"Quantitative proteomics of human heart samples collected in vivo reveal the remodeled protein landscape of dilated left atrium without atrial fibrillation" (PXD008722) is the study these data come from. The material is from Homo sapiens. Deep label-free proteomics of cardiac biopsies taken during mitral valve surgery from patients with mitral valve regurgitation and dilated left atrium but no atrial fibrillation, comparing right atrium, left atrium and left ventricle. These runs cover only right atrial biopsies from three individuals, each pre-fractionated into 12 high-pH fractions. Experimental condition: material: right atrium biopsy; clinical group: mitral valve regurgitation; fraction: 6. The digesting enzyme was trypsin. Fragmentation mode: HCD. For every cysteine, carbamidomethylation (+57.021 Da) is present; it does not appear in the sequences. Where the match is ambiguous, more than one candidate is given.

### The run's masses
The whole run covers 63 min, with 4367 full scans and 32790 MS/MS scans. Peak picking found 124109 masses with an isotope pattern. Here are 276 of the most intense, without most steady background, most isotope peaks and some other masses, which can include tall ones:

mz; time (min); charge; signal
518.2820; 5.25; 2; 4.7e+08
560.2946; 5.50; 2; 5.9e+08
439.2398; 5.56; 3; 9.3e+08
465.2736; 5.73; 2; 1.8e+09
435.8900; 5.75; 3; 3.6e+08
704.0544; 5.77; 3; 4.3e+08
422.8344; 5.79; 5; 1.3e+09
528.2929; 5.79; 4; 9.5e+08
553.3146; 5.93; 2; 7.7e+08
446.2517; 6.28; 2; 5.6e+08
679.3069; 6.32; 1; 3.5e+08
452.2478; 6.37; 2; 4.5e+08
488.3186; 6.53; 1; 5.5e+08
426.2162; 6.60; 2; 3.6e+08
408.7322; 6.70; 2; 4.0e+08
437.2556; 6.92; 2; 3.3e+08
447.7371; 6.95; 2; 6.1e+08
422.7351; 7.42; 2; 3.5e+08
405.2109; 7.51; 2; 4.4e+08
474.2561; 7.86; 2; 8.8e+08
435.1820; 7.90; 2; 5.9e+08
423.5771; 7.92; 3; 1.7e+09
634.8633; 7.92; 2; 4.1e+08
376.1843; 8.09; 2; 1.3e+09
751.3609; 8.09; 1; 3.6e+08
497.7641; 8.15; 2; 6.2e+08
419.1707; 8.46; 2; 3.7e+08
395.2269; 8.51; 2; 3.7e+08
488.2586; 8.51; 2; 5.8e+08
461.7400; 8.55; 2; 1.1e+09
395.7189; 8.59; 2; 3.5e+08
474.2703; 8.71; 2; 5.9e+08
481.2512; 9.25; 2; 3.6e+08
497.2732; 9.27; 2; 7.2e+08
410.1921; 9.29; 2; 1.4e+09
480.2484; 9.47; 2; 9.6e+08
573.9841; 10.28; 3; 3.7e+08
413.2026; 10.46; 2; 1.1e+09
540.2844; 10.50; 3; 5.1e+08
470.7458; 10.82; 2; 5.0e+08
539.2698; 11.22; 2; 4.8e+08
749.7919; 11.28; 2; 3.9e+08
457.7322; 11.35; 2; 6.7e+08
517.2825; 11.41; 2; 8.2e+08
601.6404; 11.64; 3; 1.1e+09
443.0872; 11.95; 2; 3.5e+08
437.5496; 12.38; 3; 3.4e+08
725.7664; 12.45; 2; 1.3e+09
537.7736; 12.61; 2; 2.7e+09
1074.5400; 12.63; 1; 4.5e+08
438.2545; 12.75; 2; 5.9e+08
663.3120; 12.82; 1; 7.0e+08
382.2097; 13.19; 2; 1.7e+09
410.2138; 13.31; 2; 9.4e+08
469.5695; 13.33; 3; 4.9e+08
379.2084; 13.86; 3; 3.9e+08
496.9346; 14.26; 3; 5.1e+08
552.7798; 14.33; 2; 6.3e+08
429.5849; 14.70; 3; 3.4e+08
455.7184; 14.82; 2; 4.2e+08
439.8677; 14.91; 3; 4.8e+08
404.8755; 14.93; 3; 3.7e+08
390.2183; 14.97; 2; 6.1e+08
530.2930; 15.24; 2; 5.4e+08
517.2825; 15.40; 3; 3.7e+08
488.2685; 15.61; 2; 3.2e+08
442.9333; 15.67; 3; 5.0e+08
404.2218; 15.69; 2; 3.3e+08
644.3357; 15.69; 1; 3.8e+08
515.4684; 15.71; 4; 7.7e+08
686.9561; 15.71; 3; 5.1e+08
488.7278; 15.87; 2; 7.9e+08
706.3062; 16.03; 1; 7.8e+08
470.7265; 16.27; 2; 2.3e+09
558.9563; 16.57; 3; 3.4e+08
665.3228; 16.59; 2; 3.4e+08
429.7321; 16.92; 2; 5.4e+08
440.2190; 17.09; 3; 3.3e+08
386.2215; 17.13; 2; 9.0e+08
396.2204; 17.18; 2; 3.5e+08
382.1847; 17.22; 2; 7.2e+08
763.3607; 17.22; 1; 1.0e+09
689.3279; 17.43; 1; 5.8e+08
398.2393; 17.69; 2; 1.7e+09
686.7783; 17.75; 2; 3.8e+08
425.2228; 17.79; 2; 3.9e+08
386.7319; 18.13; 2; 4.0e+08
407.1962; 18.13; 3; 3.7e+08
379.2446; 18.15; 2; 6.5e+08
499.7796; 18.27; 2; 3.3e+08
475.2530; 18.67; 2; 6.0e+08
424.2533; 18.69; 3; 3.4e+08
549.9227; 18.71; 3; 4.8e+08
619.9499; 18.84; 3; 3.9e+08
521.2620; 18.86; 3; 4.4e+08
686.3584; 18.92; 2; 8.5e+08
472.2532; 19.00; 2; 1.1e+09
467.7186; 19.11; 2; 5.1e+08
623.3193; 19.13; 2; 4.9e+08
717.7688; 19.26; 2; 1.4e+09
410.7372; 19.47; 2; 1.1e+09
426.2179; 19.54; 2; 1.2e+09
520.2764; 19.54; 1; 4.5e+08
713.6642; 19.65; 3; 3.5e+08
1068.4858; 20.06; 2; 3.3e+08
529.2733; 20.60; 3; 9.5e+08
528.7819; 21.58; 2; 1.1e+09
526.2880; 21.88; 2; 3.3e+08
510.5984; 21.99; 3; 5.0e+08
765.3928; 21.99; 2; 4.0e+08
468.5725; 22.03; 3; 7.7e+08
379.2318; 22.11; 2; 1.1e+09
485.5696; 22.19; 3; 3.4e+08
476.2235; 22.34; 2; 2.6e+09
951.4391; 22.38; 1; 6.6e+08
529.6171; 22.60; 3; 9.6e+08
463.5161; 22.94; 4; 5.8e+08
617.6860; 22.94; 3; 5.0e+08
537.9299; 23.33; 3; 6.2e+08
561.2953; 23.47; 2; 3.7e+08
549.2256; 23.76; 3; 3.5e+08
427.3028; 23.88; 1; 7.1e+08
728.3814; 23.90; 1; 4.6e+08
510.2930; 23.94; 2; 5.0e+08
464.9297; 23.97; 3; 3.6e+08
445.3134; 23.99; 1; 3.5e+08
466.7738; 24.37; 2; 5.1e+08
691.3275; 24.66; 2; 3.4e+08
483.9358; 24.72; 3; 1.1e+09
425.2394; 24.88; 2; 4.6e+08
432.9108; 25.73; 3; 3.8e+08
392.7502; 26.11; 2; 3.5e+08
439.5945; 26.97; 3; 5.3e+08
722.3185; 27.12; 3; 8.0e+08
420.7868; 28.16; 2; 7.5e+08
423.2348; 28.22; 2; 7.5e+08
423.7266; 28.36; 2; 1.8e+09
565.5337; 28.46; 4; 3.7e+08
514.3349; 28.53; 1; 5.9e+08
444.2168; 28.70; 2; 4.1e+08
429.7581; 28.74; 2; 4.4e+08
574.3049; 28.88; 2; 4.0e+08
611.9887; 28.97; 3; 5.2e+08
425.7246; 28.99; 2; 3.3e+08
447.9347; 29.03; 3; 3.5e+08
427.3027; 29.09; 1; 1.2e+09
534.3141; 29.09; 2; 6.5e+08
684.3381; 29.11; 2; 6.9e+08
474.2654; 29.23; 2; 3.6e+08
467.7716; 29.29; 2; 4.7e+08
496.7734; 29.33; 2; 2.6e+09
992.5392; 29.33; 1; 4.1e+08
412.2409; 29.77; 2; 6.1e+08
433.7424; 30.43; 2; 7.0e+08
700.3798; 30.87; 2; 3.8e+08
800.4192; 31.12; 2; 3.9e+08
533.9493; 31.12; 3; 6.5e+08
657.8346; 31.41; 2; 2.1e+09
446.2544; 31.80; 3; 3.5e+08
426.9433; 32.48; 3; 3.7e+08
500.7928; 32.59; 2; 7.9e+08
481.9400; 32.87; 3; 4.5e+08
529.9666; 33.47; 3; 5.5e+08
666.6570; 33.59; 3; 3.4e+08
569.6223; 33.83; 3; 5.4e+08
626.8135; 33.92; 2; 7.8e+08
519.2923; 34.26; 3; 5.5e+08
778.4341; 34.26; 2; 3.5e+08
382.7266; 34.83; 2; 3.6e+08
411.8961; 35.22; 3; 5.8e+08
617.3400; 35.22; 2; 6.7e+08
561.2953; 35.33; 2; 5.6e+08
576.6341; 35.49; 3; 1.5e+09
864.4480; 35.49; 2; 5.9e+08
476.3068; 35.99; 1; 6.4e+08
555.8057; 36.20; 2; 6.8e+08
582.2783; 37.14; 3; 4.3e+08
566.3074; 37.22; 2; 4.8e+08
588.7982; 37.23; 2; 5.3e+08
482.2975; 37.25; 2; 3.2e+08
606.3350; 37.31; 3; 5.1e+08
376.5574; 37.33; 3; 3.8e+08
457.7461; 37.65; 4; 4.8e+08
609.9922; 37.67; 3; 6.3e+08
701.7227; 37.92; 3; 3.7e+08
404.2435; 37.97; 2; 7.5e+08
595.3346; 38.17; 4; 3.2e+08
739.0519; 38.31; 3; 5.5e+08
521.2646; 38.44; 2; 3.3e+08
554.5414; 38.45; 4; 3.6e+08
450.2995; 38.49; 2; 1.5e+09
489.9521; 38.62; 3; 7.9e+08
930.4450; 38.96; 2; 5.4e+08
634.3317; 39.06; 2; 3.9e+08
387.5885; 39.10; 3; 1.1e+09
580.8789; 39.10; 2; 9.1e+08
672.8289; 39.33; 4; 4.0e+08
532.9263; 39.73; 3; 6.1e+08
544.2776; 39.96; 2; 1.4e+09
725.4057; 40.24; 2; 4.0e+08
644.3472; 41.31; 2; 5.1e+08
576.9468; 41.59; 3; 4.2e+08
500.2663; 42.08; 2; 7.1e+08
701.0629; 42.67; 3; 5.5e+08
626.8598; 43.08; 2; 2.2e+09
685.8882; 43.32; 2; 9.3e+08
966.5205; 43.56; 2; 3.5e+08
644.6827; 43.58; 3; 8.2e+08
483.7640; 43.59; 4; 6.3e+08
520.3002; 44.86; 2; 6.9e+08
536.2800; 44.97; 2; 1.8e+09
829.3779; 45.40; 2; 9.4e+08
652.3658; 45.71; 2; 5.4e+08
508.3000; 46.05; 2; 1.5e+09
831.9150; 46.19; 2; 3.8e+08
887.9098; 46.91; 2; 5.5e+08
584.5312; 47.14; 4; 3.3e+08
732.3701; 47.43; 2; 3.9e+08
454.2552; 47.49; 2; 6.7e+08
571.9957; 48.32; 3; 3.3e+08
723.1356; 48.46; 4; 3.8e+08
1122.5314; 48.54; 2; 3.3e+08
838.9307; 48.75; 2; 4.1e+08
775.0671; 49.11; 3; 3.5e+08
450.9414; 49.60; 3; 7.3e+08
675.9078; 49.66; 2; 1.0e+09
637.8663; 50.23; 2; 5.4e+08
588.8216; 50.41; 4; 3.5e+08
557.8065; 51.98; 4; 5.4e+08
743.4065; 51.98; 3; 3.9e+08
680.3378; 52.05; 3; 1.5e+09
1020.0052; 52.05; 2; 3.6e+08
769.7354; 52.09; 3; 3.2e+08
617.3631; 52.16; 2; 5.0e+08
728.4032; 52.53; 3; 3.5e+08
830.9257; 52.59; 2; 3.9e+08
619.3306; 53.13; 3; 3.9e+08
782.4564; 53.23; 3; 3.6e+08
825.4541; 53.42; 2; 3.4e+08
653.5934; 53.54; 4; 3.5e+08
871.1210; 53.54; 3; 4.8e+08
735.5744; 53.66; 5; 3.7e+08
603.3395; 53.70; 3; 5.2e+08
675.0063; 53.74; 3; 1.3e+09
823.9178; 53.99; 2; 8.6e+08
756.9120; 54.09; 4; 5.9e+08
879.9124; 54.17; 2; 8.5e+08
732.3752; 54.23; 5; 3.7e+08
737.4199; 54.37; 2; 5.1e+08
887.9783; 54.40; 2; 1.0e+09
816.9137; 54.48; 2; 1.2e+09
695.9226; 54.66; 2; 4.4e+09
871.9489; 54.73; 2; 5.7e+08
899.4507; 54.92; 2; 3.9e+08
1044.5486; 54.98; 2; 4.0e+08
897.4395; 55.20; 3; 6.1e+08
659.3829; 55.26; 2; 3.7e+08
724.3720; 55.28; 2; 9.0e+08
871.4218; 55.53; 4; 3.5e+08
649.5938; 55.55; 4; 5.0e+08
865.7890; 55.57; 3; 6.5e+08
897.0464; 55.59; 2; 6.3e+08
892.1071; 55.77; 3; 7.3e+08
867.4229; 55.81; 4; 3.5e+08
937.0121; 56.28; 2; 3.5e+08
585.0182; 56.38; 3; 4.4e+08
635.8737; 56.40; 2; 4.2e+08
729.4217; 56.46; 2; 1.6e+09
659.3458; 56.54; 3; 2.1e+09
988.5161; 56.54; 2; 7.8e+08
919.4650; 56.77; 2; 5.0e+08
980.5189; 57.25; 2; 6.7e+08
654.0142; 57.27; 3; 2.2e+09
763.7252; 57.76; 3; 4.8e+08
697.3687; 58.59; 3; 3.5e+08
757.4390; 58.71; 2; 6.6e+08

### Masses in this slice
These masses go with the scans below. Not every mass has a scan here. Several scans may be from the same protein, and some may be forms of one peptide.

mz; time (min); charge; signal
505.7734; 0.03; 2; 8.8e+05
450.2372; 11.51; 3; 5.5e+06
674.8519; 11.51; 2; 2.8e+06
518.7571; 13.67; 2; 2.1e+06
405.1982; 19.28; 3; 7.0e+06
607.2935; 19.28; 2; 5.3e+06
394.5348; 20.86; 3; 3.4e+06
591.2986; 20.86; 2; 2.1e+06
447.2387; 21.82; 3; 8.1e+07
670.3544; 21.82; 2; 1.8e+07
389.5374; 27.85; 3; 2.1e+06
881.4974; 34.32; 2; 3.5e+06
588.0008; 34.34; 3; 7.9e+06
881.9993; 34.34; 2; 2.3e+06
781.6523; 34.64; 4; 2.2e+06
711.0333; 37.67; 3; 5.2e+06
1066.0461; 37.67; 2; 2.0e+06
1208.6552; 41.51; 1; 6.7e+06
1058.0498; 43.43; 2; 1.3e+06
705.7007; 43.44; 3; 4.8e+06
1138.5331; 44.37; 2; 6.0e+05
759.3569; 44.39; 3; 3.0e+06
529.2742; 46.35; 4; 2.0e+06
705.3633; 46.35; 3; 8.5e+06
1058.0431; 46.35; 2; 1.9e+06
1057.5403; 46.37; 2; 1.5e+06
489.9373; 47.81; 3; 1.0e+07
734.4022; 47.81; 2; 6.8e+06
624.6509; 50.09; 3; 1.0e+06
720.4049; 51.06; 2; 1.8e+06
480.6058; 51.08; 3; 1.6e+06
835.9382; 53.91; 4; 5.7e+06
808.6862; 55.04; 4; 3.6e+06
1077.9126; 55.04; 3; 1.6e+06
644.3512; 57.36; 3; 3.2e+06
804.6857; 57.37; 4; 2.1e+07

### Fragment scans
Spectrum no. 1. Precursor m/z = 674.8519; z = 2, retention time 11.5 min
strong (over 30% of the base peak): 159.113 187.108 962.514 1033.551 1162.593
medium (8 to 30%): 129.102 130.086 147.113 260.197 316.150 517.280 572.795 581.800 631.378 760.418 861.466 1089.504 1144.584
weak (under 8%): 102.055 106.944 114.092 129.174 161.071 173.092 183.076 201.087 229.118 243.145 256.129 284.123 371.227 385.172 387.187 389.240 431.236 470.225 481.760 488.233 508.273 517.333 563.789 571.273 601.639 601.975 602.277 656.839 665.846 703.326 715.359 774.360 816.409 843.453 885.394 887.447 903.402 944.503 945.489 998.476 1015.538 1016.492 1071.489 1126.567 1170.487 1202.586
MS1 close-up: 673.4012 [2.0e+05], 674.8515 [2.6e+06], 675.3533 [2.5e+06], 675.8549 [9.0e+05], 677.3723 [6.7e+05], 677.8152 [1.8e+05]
Call: SVQ[Deamidated]ATTENKELK (99%)
Assigned peaks:
a2	159.113
b2	187.108
y10	1162.593
y8	962.514
y9	1033.551
y7	861.466
b3	316.150
y10++	581.800
y10-H2O++	572.795
y2	260.197
y1	147.113
y9++	517.280
b10	1089.504
y1-H2O	129.102
y10-H2O	1144.584
y6	760.418
y5	631.378
y1-NH3	130.086
b4	387.187
precursor-H2O++	665.846
b11	1202.586
y8++	481.760
internal Q[Deamidated]A	201.087
internal AT	173.092
y4	517.333
y9-H2O	1015.538
imm(E)	102.055
y3-H2O	371.227
y3	389.240
b10-H2O	1071.489
y9-H2O++	508.273
y8-H2O	944.503
y8-NH3	945.489
y7-H2O	843.453
internal NK	243.145
internal VQ[Deamidated]	229.118
y7++	431.236
b5-H2O	470.225
b5	488.233
b6-H2O	571.273

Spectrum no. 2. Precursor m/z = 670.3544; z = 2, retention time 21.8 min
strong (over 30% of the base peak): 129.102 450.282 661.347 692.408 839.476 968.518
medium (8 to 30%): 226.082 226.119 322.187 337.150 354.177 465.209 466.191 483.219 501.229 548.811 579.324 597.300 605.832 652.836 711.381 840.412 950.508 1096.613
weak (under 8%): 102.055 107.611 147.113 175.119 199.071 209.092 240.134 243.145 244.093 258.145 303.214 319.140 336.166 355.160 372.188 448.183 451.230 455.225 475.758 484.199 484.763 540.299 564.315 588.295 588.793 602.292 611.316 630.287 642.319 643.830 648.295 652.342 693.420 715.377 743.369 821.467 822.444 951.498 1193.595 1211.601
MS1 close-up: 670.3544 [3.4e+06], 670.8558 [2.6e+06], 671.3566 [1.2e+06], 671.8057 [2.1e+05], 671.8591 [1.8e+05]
Call: ENKEFLEFRK (99%)
Assigned peaks:
y6	839.476
y7	968.518
precursor-H2O++	661.347
y1-H2O	129.102
y5	692.408
y3	450.282
y4	579.324
b4-H2O	483.219
y8++	548.811
y8	1096.613
b9++	597.300
b4	501.229
y9++	605.832
y7-H2O	950.508
b2-H2O	226.082
b3-H2O	354.177
b5-H2O	630.287
y2	303.214
y7++	484.763
y7-NH3	951.498
b3	372.188
b4-NH3	484.199
b9-NH3++	588.793
b9-H2O++	588.295
a1	102.055
b2	244.093
internal NK	243.145
b3-NH3	355.160
internal KE-H2O	240.134
y6-NH3	822.444
y8-NH3++	540.299
y6-H2O	821.467
b6-H2O	743.369
b9	1193.595
b5	648.295
y1	147.113
y7-H2O++	475.758
internal KE	258.145

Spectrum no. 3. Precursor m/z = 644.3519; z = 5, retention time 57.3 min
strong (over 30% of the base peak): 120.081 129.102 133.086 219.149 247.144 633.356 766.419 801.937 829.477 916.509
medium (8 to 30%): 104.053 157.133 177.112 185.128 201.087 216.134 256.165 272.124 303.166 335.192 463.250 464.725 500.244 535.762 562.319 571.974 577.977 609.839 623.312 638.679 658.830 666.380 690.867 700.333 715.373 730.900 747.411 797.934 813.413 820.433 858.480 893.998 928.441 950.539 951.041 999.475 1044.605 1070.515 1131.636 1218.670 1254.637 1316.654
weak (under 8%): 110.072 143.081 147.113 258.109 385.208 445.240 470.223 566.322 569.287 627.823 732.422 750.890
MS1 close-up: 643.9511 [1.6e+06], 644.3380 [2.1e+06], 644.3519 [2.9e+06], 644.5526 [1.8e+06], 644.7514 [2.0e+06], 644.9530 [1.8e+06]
Call: VFPDKEVMLDAALALAAEISSKSPVAVQSTK via the M+2 peak (99%)
Assigned peaks:
a2	219.149
imm(F)	120.081
y16++	801.937
y8	829.477
b2	247.144
y9	916.509
y15++	766.419
y6	633.356
y1-H2O	129.102
y17++	858.480
y13++	666.380
y18++	893.998
y12++	609.839
y14++	730.900
b12++	658.830
y12	1218.670
y4	463.250
b11++	623.312
y3	335.192
internal AL	185.128
y5	562.319
imm(M)	104.053
y19++ isotope	951.041
internal AAL	256.165
internal AL-CO	157.133
internal AE	201.087
b12	1316.654
internal AAE	272.124
internal PDKEVM	700.333
internal SK	216.134
b13++	715.373
y19++	950.539
y10	1044.605
y11	1131.636
internal SSK	303.166
y7	732.422
internal AA	143.081
b14++	750.890
internal LAAE	385.208
internal DAA	258.109
y11++	566.322
internal PDKE	470.223
y1	147.113
y4-H2O	445.240

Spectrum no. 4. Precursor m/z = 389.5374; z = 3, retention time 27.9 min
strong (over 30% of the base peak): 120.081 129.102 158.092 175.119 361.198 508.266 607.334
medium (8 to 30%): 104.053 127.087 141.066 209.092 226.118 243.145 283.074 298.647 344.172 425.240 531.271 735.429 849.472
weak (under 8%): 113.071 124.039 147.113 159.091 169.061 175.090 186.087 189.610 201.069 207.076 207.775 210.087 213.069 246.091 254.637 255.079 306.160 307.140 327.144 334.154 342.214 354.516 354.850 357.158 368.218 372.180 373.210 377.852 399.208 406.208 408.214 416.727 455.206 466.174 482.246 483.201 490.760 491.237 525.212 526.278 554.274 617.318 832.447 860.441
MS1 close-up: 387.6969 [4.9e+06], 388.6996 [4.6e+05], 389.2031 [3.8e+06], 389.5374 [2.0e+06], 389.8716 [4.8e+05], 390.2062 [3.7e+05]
Call: NAMNKVFWR via the M+1 peak (99%)
Assigned peaks:
y3	508.266
y4	607.334
y2	361.198
imm(F)	120.081
a2	158.092
y1	175.119
imm(M)	104.053
y5	735.429
y6	849.472
y6++	425.240
internal NK	243.145
y2-NH3	344.172
b2	186.087
y5++	368.218
y3++	254.637
y6-NH3++	416.727
internal NKV	342.214
internal MN	246.091
y8++	526.278
y7++	490.760
imm(W)	159.091
b2-NH3	169.061
y7-NH3++	482.246
internal FW-CO	306.160
internal FW	334.154
y6-NH3	832.447
y3-NH3	491.237

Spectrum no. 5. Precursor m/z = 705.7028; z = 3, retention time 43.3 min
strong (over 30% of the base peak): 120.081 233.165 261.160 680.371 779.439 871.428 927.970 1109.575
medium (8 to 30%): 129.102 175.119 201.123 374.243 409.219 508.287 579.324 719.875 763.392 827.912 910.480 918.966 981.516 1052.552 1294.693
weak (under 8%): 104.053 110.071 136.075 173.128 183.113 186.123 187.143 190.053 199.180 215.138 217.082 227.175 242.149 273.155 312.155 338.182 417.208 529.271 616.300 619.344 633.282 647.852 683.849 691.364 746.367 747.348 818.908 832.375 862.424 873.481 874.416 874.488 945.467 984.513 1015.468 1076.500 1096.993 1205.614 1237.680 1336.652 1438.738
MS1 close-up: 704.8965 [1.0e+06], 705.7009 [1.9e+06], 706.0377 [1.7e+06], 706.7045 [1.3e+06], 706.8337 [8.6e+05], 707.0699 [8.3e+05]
Call: FLLSESGSGKGAAMVTAVAYR (99%)
Assigned peaks:
a2	233.165
imm(F)	120.081
b2	261.160
y6	680.371
y11	1109.575
y19++	927.970
y18++	871.428
y7	779.439
y16++	763.392
y9	981.516
y8	910.480
y5	579.324
y4	508.287
y3	409.219
y1	175.119
y17++	827.912
y10	1052.552
internal LS	201.123
y13	1294.693
y15++	719.875
b3	374.243
y19-H2O++	918.966
y18-H2O++	862.424
b13	1205.614
internal GK	186.123
internal LL-CO	199.180
imm(Y)	136.075
y2	338.182
imm(M)	104.053
y17-H2O++	818.908
internal LS-CO	173.128
y13++	647.852
y20++	984.513
internal SE	217.082
y12	1237.680
y14++	691.364
internal LS-H2O	183.113
y12++	619.344
b14	1336.652
y15	1438.738
internal LL	227.175
internal SGK	273.155
internal AVA	242.149

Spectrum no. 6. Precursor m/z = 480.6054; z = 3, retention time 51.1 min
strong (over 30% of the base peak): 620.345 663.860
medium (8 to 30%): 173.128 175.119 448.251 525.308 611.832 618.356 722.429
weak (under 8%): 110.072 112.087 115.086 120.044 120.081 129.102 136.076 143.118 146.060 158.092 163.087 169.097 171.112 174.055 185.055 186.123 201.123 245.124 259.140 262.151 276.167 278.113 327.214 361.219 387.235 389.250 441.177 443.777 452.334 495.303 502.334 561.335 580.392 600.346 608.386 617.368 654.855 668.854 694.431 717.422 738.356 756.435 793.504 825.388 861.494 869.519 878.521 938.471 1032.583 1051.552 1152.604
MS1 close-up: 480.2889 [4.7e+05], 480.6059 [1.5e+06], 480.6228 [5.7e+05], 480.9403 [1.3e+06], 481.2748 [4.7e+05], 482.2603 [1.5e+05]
Call: ISW[Trp->Kynurenin]YLRDIITR (90%)
Assigned peaks:
y10++	663.860
y9++	620.345
y8++	525.308
y9-NH3++	611.832
y1	175.119
a2	173.128
y10-H2O++	654.855
y4	502.334
b2	201.123
y8-NH3	1032.583
y7++	443.777
y7-NH3	869.519
internal SW[Trp->Kynurenin]	278.113
imm(Y)	136.076
y3	389.250
y2-NH3	259.140
y6-NH3	756.435
y2	276.167
b7	938.471
b8	1051.552
y1-NH3	158.092
imm(R-NH3)	112.087
internal SW[Trp->Kynurenin]Y	441.177
y6++	387.235
y3-H2O++	186.123

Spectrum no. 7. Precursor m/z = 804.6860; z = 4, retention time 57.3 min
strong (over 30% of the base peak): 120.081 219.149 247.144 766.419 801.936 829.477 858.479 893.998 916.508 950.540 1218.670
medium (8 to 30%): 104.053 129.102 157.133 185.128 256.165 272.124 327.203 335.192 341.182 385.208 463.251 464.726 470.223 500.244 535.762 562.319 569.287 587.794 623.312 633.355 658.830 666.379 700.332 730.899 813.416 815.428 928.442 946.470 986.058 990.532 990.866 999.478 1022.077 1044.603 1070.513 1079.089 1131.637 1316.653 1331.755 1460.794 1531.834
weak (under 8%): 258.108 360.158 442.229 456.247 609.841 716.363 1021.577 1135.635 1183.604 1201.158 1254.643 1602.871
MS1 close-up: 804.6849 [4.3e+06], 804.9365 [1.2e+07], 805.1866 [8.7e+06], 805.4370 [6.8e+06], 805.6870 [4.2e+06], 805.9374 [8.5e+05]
Call: VFPDKEVMLDAALALAAEISSKSPVAVQSTK (99%)
Assigned peaks:
a2	219.149
imm(F)	120.081
y18++	893.998
y16++	801.936
b2	247.144
y17++	858.479
y8	829.477
y12	1218.670
y9	916.508
y15++	766.419
y19++	950.540
y29+++ isotope	990.866
b11++	623.312
y6	633.355
internal PDKEVM	700.332
y4	463.251
y1-H2O	129.102
b12++	658.830
b12	1316.653
y11	1131.637
y3	335.192
y20++	986.058
internal AAL	256.165
y13	1331.755
y13++	666.379
y5	562.319
internal PDKE	470.223
internal AL	185.128
y10	1044.603
y22++	1079.089
y29+++	990.532
internal PDK	341.182
b7	815.428
y14++	730.899
y14	1460.794
imm(M)	104.053
internal AALA	327.203
b10++	587.794
internal LAAE	385.208
y21++ isotope	1022.077
b8	946.470
internal AAE	272.124
y15	1531.834
internal AL-CO	157.133
y24++	1201.158
internal EVM	360.158
y23++	1135.635
y12++	609.841
y16	1602.871
internal DAA	258.108
b6	716.363
y21++	1021.577

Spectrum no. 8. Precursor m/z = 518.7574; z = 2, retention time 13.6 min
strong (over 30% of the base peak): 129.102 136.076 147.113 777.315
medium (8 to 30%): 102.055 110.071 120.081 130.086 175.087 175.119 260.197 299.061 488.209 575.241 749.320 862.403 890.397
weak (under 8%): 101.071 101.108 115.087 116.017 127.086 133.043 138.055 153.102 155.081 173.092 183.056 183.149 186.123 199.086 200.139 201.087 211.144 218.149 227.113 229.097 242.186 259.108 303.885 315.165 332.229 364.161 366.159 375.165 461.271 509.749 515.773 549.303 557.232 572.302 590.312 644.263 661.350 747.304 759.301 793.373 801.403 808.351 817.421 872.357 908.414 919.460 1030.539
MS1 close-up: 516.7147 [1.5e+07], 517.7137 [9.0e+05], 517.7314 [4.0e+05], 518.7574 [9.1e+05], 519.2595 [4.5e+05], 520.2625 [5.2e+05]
Call: SREDSW[Oxidation]LK (90%)
Assigned peaks:
y1-H2O	129.102
b6	777.315
y1	147.113
y1-NH3	130.086
a7	862.403
b5	575.241
b4	488.209
imm(E)	102.055
b7	890.397
a6	749.320
y2	260.197
precursor-H2O++	509.749
b5-H2O	557.232
b6-H2O	759.301
b2-NH3	227.113
y2-H2O	242.186
y4	549.303
y6	793.373
imm(K)	101.108

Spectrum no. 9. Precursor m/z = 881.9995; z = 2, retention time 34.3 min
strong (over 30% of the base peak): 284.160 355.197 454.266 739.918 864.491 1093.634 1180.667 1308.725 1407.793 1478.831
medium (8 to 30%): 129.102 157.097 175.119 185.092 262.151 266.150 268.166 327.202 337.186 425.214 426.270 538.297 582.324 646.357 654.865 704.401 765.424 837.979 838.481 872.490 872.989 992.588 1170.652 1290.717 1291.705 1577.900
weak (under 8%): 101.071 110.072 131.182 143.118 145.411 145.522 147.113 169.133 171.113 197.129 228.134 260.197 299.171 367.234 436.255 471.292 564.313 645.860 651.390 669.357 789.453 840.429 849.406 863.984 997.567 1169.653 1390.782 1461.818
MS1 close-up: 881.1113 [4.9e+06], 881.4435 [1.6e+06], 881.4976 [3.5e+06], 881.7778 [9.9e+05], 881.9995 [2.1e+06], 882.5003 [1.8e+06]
Call: SPVAVQSTKVNLLYSR via the M+1 peak (99%)
Assigned peaks:
y11	1308.725
b4	355.197
y10	1180.667
y12	1407.793
b5	454.266
b3	284.160
y9	1093.634
y13++	739.918
y7	864.491
y13	1478.831
y6	765.424
y8	992.588
precursor-NH3++	872.989
b2	185.092
y12++	704.401
a5	426.270
a2	157.097
y11-NH3	1291.705
b3-H2O	266.150
b6	582.324
y3	425.214
y15++ isotope	838.481
precursor-H2O++	872.490
internal PVA	268.166
y4	538.297
y1	175.119
a4	327.202
y11++	654.865
y11-NH3++	646.357
y15++	837.979
y14	1577.900
b4-H2O	337.186
y2	262.151
y11-H2O	1290.717
b10	997.567
internal VA	171.113
y14++	789.453
b5-H2O	436.255
internal PV	197.129
internal PV-CO	169.133
internal PVAV	367.234
b6-H2O	564.313
y11-H2O++	645.860
internal VA-CO	143.118
b7	669.357
internal VQ	228.134
internal AVQ	299.171
imm(Q)	101.071

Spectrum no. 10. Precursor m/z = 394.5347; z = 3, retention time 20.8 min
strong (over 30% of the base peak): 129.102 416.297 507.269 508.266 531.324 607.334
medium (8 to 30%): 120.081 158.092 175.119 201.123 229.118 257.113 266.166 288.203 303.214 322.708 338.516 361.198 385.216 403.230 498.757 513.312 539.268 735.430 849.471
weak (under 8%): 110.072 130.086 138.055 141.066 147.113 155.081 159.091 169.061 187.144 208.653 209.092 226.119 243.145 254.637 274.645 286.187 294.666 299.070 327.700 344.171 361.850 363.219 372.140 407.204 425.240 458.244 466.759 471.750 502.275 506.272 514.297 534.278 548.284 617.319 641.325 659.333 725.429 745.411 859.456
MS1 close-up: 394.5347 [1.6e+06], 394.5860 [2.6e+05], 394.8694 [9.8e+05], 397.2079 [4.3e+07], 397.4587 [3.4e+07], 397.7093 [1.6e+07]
Call: NAM[Oxidation]NKVFWR (99%)
Assigned peaks:
y3	508.266
y4	607.334
imm(F)	120.081
y2	361.198
y1	175.119
y7++	498.757
a2	158.092
y6	849.471
y5	735.430
y2-NH3	344.171
y6++	425.240
y8++	534.278
y8-CH4SO++	502.275
y7-CH4SO++	466.759
y3++	254.637
imm(W)	159.091
b2-NH3	169.061

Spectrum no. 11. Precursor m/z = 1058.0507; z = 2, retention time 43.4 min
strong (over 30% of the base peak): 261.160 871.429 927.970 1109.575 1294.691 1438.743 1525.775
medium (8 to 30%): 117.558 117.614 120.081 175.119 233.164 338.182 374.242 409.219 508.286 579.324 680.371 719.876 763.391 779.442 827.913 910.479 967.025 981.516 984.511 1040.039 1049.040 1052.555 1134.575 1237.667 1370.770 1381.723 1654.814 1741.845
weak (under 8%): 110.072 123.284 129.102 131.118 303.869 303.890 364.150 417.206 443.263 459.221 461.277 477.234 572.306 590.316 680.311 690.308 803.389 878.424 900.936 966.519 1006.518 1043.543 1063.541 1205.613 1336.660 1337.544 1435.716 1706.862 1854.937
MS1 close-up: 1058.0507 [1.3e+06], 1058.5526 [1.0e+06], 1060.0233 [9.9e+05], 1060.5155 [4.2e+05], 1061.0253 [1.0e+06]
The same neutral mass as scan 5, in a different charge state and at about the same time. The peaks in common include that scan's y13, y15, y15++, y16++, y17++, y18++, y19++ and y20++.
Call: FLLSESGSGKGAAMVTAVAYR (99%)
Assigned peaks:
y11	1109.575
y19++	927.970
y16	1525.775
b2	261.160
y15	1438.743
y18++	871.429
y13	1294.691
y6	680.371
y18	1741.845
y9	981.516
precursor-H2O++	1049.040
y14	1381.723
y16++	763.391
y3	409.219
y12	1237.667
y8	910.479
a2	233.164
y10	1052.555
y17	1654.814
y7	779.442
y1	175.119
b12	1134.575
y5	579.324
b3	374.242
y4	508.286
y2	338.182
imm(F)	120.081
y20++	984.511
y17++	827.913
y15++	719.876
b10	1006.518
b11	1063.541
b13	1205.613
b18	1706.862
y19	1854.937
b4	461.277
b5-H2O	572.306
b9	878.424
b15	1435.716
b4-H2O	443.263
b5	590.316
b14	1336.660
b8-H2O	803.389

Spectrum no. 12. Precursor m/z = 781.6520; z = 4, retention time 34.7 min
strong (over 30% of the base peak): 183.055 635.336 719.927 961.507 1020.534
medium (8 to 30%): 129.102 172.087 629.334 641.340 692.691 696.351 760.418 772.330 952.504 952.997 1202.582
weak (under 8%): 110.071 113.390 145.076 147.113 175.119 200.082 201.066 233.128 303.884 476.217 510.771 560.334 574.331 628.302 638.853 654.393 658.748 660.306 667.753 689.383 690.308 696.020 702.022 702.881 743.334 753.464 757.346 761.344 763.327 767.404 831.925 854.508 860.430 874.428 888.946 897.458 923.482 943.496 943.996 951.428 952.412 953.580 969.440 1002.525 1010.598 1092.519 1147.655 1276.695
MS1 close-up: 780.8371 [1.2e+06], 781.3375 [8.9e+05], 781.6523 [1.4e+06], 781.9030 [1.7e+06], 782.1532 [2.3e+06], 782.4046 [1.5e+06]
Call: no reliable match

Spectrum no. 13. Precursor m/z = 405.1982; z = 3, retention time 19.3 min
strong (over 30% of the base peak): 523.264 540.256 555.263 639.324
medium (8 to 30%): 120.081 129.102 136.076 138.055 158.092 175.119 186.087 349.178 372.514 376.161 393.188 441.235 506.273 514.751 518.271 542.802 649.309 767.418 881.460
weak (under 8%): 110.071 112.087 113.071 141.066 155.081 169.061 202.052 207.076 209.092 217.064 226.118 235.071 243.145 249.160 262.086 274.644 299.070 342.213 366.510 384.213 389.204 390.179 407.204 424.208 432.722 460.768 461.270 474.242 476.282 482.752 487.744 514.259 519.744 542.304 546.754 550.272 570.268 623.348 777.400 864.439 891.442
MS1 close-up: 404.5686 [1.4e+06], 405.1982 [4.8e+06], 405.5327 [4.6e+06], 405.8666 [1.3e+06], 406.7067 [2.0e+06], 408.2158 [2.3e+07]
Against scan 10, the neutral mass is about 31.99 Da heavier. Recurring here: scan 10's y1. Moved by the same mass: scan 10's y2 to 393.188, y3 to 540.256, y4 to 639.324, y5 to 767.418, y6 to 881.460.
Call: NAM[Oxidation]NKVFW[Dioxidation]R (90%)
Assigned peaks:
y3	540.256
y4	639.324
y1	175.119
y7++	514.751
a2	158.092
y2-NH3	376.161
imm(F)	120.081
y2	393.188
y6	881.460
y5	767.418
y6++	441.235
b2	186.087
y8-CH4SO++	518.271
b2-NH3	169.061
y8++	550.272
internal NK	243.145
y5++	384.213
y7-CH4SO++	482.752
y6-NH3++	432.722
y6-NH3	864.439
imm(R-NH3)	112.087
internal M[Oxidation]NK	390.179
internal M[Oxidation]N	262.086
internal NKV	342.213

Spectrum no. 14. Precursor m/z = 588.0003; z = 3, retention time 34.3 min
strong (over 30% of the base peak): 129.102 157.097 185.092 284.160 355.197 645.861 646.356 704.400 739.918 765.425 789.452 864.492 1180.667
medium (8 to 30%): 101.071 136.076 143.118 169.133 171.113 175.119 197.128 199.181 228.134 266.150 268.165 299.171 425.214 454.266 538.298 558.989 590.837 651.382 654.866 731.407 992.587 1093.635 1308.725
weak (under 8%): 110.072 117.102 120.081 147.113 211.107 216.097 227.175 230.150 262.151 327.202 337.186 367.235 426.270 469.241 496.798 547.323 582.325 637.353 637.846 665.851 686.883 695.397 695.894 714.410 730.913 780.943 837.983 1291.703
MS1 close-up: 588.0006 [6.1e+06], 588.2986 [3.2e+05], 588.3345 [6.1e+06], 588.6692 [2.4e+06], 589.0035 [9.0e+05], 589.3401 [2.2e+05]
Call: SPVAVQSTKVNLLYSR (99%)
Assigned peaks:
y13++	739.918
y6	765.425
a2	157.097
y7	864.492
b2	185.092
y12++	704.400
y11-NH3++	646.356
y14++	789.452
y10	1180.667
b4	355.197
b3	284.160
y11-H2O++	645.861
y11++	654.866
y4	538.298
internal PV-CO	169.133
y3	425.214
y8	992.587
y10++	590.837
y9	1093.635
y5	651.382
internal VA	171.113
internal VA-CO	143.118
y15+++	558.989
internal PV	197.128
internal PVA	268.165
y13-NH3++	731.407
imm(Y)	136.076
b3-H2O	266.150
y11	1308.725
internal VQ	228.134
y1	175.119
imm(Q)	101.071
internal LL-CO	199.181
internal AVQ	299.171
b5	454.266
a4	327.202
y8++	496.798
y2	262.151
y9++	547.323
b6	582.325
y13-H2O++	730.913
internal TK	230.150
y12-NH3++	695.894
internal LL	227.175
y14-NH3++	780.943
a5	426.270
b4-H2O	337.186
internal QS	216.097
y15++	837.983
y11-NH3	1291.703
y12-H2O++	695.397
internal PVAV	367.235

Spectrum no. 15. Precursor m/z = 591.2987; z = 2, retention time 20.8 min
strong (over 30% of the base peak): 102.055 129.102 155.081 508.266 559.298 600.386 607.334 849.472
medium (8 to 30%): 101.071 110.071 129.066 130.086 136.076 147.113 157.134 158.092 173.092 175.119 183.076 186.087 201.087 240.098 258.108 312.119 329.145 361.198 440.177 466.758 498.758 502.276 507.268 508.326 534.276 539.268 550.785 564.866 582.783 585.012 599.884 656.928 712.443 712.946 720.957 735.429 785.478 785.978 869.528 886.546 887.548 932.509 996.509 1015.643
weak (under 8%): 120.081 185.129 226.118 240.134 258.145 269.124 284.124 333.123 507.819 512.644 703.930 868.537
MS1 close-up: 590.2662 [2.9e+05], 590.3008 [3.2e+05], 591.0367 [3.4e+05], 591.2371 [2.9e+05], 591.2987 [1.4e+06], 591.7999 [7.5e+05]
The same neutral mass as scan 10, at another charge and at about the same time. The peaks in common include that scan's y1, y2, y3, y4, y5, y6, y7++ and y8++.
Call: NAM[Oxidation]NKVFWR (99%)
Assigned peaks:
y6	849.472
y4	607.334
y3	508.266
precursor-CH4SO++	559.298
a2	158.092
y7-CH4SO	932.509
y1	175.119
y5	735.429
y7++	498.758
b2	186.087
y8++	534.276
y2	361.198
y8-CH4SO++	502.276
y7	996.509
precursor-NH3++	582.783
y7-CH4SO++	466.758
imm(F)	120.081
b3	333.123
b3-CH4SO	269.124

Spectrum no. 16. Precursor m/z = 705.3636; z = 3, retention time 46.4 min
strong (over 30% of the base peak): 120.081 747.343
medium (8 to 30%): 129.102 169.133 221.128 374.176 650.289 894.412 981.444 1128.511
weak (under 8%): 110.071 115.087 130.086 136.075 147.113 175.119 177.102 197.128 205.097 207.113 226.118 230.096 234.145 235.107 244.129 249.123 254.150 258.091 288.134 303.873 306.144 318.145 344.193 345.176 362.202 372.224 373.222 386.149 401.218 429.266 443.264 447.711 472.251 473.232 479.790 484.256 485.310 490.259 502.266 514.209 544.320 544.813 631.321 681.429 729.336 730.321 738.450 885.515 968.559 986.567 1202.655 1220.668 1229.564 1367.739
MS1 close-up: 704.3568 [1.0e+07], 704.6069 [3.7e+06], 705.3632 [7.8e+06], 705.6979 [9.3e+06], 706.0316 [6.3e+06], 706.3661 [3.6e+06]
Call: DKKLPVGFTFSFPCQQSK (99%)
Assigned peaks:
y6	747.343
imm(F)	120.081
y6++	374.176
y8	981.444
y7	894.412
y1-H2O	129.102
y9	1128.511
y5	650.289
internal FT-CO	221.128
internal PV-CO	169.133
b4	485.310
internal PCQQ	514.209
internal PV	197.128
internal FS-CO	207.113
internal PCQ	386.149
b8	885.515
b2-H2O	226.118
y6-NH3	730.321
y7++	447.711
y4	490.259
internal FT	249.123
y3	362.202
y2	234.145
y4-NH3	473.232
internal PVGF	401.218
b2	244.129
y10	1229.564
internal PC	258.091
internal GF-CO	177.102
b11-H2O	1202.655
y1	147.113
internal FS	235.107
b9-H2O	968.559
b3	372.224
internal PVGFT	502.266
internal GFT-H2O	288.134
internal PVG	254.150
b11	1220.668
y6-H2O	729.336
b9	986.567
b12	1367.739
y3-H2O	344.193
b6	681.429
internal GFT	306.144
y1-NH3	130.086
internal PC-CO	230.096
y4-H2O	472.251
internal GF	205.097
b7	738.450
y3-NH3	345.176
b8++	443.264

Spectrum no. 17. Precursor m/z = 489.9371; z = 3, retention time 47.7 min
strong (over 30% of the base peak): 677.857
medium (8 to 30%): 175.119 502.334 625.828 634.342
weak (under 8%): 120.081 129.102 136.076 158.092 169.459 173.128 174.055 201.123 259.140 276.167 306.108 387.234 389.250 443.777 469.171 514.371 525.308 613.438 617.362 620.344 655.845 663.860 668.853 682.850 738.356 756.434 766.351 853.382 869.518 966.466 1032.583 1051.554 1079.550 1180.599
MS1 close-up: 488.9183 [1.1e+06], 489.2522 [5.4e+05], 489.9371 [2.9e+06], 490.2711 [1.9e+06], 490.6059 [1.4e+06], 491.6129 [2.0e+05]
Against scan 6, this peptide measures about 28.00 Da heavier. The peaks in common include that scan's b2, y1, y2, y3, y4, y6++, y7++ and y8++. Shifted by that mass, divided by the ion's charge: that scan's b7 to 966.466, b8 to 1079.550, y9++ to 634.342, y10++ to 677.857.
Call: ISW[Dioxidation]YLRDIITR (90%)
Assigned peaks:
y10++	677.857
y9++	634.342
y9-NH3++	625.828
y1	175.119
y4	502.334
y8++	525.308
a2	173.128
y10-H2O++	668.853
y5	617.362
y7-NH3	869.518
y8-NH3	1032.583
internal SW[Dioxidation]	306.108
b8	1079.550
y2-NH3	259.140
y7++	443.777
b2	201.123
y3	389.250
y6-NH3	756.434
b7	966.466
imm(Y)	136.076
y2	276.167
internal SW[Dioxidation]Y	469.171
y1-NH3	158.092
y6++	387.234
a8	1051.554

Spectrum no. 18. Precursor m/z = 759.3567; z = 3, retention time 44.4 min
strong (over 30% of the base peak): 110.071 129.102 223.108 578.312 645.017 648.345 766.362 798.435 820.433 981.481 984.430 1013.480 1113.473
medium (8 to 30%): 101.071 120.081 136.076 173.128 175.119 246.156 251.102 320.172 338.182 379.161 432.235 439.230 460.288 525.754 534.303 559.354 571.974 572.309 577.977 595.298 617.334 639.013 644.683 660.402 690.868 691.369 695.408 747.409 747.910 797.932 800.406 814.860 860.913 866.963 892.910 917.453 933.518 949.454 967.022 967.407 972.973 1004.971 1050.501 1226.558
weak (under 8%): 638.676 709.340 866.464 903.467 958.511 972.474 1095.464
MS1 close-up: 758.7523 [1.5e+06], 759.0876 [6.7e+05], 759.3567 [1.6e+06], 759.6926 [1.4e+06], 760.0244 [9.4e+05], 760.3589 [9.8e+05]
Call: SYQLRPGTM[Oxidation]IEW[Dioxidation]GNYWAR (85%)
Assigned peaks:
a2	223.108
y8	1113.473
y7	984.430
y16-CH4SO++	981.481
b5	648.345
y6	766.362
y16++	1013.480
y15++	949.454
y15-CH4SO++	917.453
y1	175.119
imm(Y)	136.076
y9	1226.558
imm(Q)	101.071
b2	251.102
y14++	892.910
y7-NH3	967.407
b9	1050.501
y13++	814.860
y14-CH4SO++	860.913
y3	432.235
y4	595.298
b3	379.161
y16-NH3++	1004.971
b9++	525.754
y2	246.156
y8-H2O	1095.464
b8	903.467
y5	709.340

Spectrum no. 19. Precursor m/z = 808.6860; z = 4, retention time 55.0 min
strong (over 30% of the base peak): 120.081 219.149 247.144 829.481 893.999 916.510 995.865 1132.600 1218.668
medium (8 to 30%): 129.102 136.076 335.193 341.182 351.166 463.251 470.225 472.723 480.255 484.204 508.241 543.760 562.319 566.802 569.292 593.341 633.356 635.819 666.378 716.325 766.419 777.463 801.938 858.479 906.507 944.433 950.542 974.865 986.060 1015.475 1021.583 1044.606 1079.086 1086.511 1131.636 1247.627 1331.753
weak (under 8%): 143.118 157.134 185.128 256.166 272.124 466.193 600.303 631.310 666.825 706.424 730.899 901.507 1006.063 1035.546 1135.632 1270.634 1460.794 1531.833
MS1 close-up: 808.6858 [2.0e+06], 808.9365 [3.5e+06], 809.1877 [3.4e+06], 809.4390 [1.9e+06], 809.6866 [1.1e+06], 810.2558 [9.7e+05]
Compared with scan 7, the neutral mass is about 16.00 Da heavier. Recurring here: scan 7's y16++, y17++, y18++, y19++, y20++, y21++, y22++ and y23++. Moved by the same mass, divided by the ion's charge: that scan's b11++ to 631.310, b12++ to 666.825, y29+++ to 995.865.
Call: VFPDKEVM[Oxidation]LDAALALAAEISSKSPVAVQSTK (99%)
Assigned peaks:
a2	219.149
imm(F)	120.081
y29+++	995.865
y9	916.510
b2	247.144
y18++	893.999
y8	829.481
y12	1218.668
y16++	801.938
y17++	858.479
y1-H2O	129.102
y15++	766.419
internal PDK	341.182
y19++	950.542
y11	1131.636
y4	463.251
y6	633.356
y13	1331.753
y3	335.193
internal PDKE	470.225
internal PDKEVM[Oxidation]	716.325
y10	1044.606
y5	562.319
internal PDKEV	569.292
y20++	986.060
y13++	666.378
y21++	1021.583
y22++	1079.086
internal AAL	256.166
y15	1531.833
y14	1460.794
internal AL	185.128
y14++	730.899
b11++	631.310
y23++	1135.632
internal AL-CO	157.134
b12++	666.825
internal AAE	272.124

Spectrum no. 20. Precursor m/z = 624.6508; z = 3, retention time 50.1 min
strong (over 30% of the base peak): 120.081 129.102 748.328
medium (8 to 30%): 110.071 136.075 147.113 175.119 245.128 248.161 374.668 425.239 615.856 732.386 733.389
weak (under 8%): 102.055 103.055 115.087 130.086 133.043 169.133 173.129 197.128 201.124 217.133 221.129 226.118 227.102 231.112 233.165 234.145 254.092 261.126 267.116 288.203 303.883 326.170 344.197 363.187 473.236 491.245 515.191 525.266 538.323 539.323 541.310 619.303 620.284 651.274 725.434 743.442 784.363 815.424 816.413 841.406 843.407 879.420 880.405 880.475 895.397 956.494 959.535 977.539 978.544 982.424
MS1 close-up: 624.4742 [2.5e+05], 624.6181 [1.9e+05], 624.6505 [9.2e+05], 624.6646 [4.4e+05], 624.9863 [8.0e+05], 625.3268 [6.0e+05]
Call: KLPVGFTFSFPCQQ[Deamidated]SK (85%); else KLPVGFTFSFPCQ[Deamidated]QSK (15%)
Same sequence; the site is what is uncertain.
Assigned peaks, assuming the first:
imm(F)	120.081
y1-H2O	129.102
y6	748.328
y6++	374.668
y1	147.113
internal FP	245.128
b9-H2O	959.535
y1-NH3	130.086
y5	651.274
y8	982.424
y7	895.397
internal PCQQ[Deamidated]	515.191
internal PV-CO	169.133
internal FP-CO	217.133
imm(C(cam))	133.043
b7	743.442
internal PV	197.128
y2	234.145
y4-H2O	473.236
b7-H2O	725.434
b9 isotope	978.544
y4	491.245
y3	363.187
b9	977.539

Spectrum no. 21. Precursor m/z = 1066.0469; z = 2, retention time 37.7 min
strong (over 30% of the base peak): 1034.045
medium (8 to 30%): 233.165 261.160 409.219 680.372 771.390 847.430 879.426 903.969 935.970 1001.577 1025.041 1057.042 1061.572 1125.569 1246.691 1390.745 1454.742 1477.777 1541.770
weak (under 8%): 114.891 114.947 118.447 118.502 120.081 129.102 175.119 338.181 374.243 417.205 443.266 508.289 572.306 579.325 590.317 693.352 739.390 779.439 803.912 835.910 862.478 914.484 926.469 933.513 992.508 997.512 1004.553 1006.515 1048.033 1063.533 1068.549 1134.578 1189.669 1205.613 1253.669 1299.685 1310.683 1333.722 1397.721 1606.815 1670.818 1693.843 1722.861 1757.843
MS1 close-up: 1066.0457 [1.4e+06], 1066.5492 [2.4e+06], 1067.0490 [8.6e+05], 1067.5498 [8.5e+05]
Compared with scan 11, this peptide measures about 15.99 Da heavier. Shared peaks include that scan's b13, y1, y2, y3, y4, y5, y6 and y7. Shifted by that mass: scan 11's b18 to 1722.861, y8 to 926.469, y9 to 997.512, y10 to 1068.549, y11 to 1125.569.
Call: FLLSESGSGKGAAM[Oxidation]VTAVAYR (99%)
Assigned peaks:
precursor-CH4SO++	1034.045
y11	1125.569
y11-CH4SO	1061.572
b2	261.160
y18++	879.426
y19++	935.970
y16	1541.770
y3	409.219
y19-CH4SO++	903.969
precursor-H2O++	1057.042
y15-CH4SO	1390.745
a2	233.165
y6	680.372
y16-CH4SO	1477.777
y13-CH4SO	1246.691
y15	1454.742
y16++	771.390
y18-CH4SO++	847.430
y1	175.119
y13	1310.683
y9	997.512
y18	1757.843
y9-CH4SO	933.513
y7	779.439
y5	579.325
y14-CH4SO	1333.722
b12	1134.578
b3	374.243
y14	1397.721
y8-CH4SO	862.478
y10-CH4SO	1004.553
y4	508.289
y16-CH4SO++	739.390
y17-CH4SO	1606.815
y17	1670.818
y18-CH4SO	1693.843
y8	926.469
y10	1068.549
imm(F)	120.081
b10	1006.515
y12	1253.669
b11	1063.533
y17++	835.910
y2	338.181
b13	1205.613
y12-CH4SO	1189.669
y17-CH4SO++	803.912
b4-H2O	443.266
y20++	992.508
b18	1722.861
b5-H2O	572.306
b5	590.317

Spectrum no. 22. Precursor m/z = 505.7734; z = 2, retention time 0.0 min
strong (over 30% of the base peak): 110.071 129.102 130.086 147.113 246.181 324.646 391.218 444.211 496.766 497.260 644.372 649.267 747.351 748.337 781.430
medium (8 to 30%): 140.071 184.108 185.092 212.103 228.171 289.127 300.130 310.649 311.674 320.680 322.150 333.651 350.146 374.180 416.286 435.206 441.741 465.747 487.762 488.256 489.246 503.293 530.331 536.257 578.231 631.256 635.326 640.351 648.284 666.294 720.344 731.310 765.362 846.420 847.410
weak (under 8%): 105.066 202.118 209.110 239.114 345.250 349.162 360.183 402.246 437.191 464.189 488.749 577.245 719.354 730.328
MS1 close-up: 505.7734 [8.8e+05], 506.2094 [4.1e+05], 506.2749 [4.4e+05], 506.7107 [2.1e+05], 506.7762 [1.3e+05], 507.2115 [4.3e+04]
Call: QTHNNAVVK (99%)
Assigned peaks:
y1	147.113
precursor-NH3++	497.260
precursor-H2O++	496.766
y2	246.181
b6-NH3	649.267
y1-NH3	130.086
y1-H2O	129.102
b7-NH3	748.337
b7-H2O	747.351
y7++	391.218
y7	781.430
b6-H2O++	324.646
y6	644.372
imm(H)	110.071
b5-NH3	578.231
b6-H2O	648.284
b7	765.362
b2-H2O	212.103
b6	666.294
b8-H2O	846.420
y8++	441.741
b6++	333.651
b5-H2O++	289.127
internal NNA	300.130
b7-H2O++	374.180
b3-NH3	350.146
b8-NH3	847.410
y2-H2O	228.171
y4	416.286
y5	530.331
y3	345.250
b3-H2O	349.162
b4-NH3	464.189
internal TH	239.114
internal HNNA	437.191
a2	202.118
b5-H2O	577.245

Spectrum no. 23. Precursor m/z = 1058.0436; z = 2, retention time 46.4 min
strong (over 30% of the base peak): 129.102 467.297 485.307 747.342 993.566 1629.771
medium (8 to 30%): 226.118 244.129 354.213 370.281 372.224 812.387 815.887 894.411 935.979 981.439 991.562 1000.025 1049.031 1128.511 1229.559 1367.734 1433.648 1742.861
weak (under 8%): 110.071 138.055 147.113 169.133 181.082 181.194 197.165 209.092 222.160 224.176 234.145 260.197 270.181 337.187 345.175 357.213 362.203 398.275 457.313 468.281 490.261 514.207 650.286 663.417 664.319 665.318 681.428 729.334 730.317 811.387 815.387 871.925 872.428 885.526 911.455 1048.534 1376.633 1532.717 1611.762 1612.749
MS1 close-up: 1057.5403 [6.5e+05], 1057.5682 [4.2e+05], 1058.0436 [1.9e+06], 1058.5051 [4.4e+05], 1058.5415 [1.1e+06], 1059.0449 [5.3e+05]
Call: DKKLPVGFTFSFPCQQSK via the M+1 peak (99%)
Assigned peaks:
y14	1629.771
b4	485.307
y6	747.342
y1-H2O	129.102
b4-H2O	467.297
b3	372.224
y12	1433.648
b2-H2O	226.118
y8	981.439
y10	1229.559
b2	244.129
y7	894.411
b12	1367.734
b3-H2O	354.213
precursor-NH3++	1049.031
y9	1128.511
y17++	1000.025
y15	1742.861
internal KKL	370.281
y16++	935.979
y14++ isotope	815.887
y14-NH3	1612.749
y11	1376.633
y14++	815.387
y6-NH3	730.317
b6	681.428
y13	1532.717
a4	457.313
y15++ isotope	872.428
internal PCQQ	514.207
b8	885.526
y3	362.203
y14-H2O	1611.762
y4	490.261
b6-H2O	663.417
precursor-H2O++	1048.534
y15++	871.925
y6-H2O	729.334
y1	147.113
y5	650.286
b4-NH3	468.281
y3-NH3	345.175
y2	234.145

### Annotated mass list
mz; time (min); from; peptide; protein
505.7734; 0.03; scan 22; QTHNNAVVK; HK1
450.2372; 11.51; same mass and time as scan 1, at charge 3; SVQ[Deamidated]ATTENKELK; ECH1
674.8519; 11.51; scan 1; SVQ[Deamidated]ATTENKELK; ECH1
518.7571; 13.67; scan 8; SREDSW[Oxidation]LK; NIPSNAP2
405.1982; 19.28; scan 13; NAM[Oxidation]NKVFW[Dioxidation]R; ECH1
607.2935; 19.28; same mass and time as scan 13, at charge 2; NAM[Oxidation]NKVFW[Dioxidation]R; ECH1
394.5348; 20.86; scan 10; NAM[Oxidation]NKVFWR; ECH1
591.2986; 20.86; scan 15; NAM[Oxidation]NKVFWR; ECH1
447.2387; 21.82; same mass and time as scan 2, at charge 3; ENKEFLEFRK; NIPSNAP2
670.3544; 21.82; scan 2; ENKEFLEFRK; NIPSNAP2
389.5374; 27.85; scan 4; NAMNKVFWR via the M+1 peak; ECH1
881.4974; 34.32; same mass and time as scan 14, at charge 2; SPVAVQSTKVNLLYSR; ECH1
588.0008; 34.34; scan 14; SPVAVQSTKVNLLYSR; ECH1
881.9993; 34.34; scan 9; SPVAVQSTKVNLLYSR via the M+1 peak; ECH1
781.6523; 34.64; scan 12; unknown; -
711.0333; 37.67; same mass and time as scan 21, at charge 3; FLLSESGSGKGAAM[Oxidation]VTAVAYR; HK1
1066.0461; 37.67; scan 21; FLLSESGSGKGAAM[Oxidation]VTAVAYR; HK1
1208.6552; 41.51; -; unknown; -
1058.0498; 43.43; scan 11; FLLSESGSGKGAAMVTAVAYR; HK1
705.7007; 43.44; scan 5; FLLSESGSGKGAAMVTAVAYR; HK1
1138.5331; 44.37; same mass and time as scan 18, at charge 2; SYQLRPGTM[Oxidation]IEW[Dioxidation]GNYWAR; NIPSNAP2
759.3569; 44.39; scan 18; SYQLRPGTM[Oxidation]IEW[Dioxidation]GNYWAR; NIPSNAP2
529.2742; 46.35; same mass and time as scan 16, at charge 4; DKKLPVGFTFSFPCQQSK; HK1
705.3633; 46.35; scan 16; DKKLPVGFTFSFPCQQSK; HK1
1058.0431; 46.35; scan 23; DKKLPVGFTFSFPCQQSK via the M+1 peak; HK1
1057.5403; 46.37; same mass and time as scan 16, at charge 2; DKKLPVGFTFSFPCQQSK; HK1
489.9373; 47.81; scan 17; ISW[Dioxidation]YLRDIITR; ECH1
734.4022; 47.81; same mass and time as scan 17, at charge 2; ISW[Dioxidation]YLRDIITR; ECH1
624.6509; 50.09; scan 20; KLPVGFTFSFPCQQ[Deamidated]SK (site uncertain); HK1
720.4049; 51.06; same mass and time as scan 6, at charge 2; ISW[Trp->Kynurenin]YLRDIITR; ECH1
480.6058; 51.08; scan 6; ISW[Trp->Kynurenin]YLRDIITR; ECH1
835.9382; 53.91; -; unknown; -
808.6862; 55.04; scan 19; VFPDKEVM[Oxidation]LDAALALAAEISSKSPVAVQSTK; ECH1
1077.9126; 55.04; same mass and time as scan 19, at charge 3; VFPDKEVM[Oxidation]LDAALALAAEISSKSPVAVQSTK; ECH1
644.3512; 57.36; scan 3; VFPDKEVMLDAALALAAEISSKSPVAVQSTK via the M+2 peak; ECH1
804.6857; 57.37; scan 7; VFPDKEVMLDAALALAAEISSKSPVAVQSTK; ECH1

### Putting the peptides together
- Scans 1, 3, 4, 6, 7, 9, 10, 13, 14, 15, 17 and 19: 5 peptides of Delta(3,5)-Delta(2,4)-dienoyl-CoA isomerase, mitochondrial (ECH1, Q13011). These scans cover residues 79-87, 138-148, 246-283 and 310-321 of its 328 residues.
- Scans 2, 8 and 18: 3 peptides of Protein NipSnap homolog 2 (NIPSNAP2, O75323). These scans cover residues 40-47, 146-155 and 191-208 of its 286 residues.
- Scans 5, 11, 16, 20, 21, 22 and 23: 4 peptides of Hexokinase-1 (HK1, P19367). These scans cover residues 145-162, 442-462 and 502-510 of its 917 residues.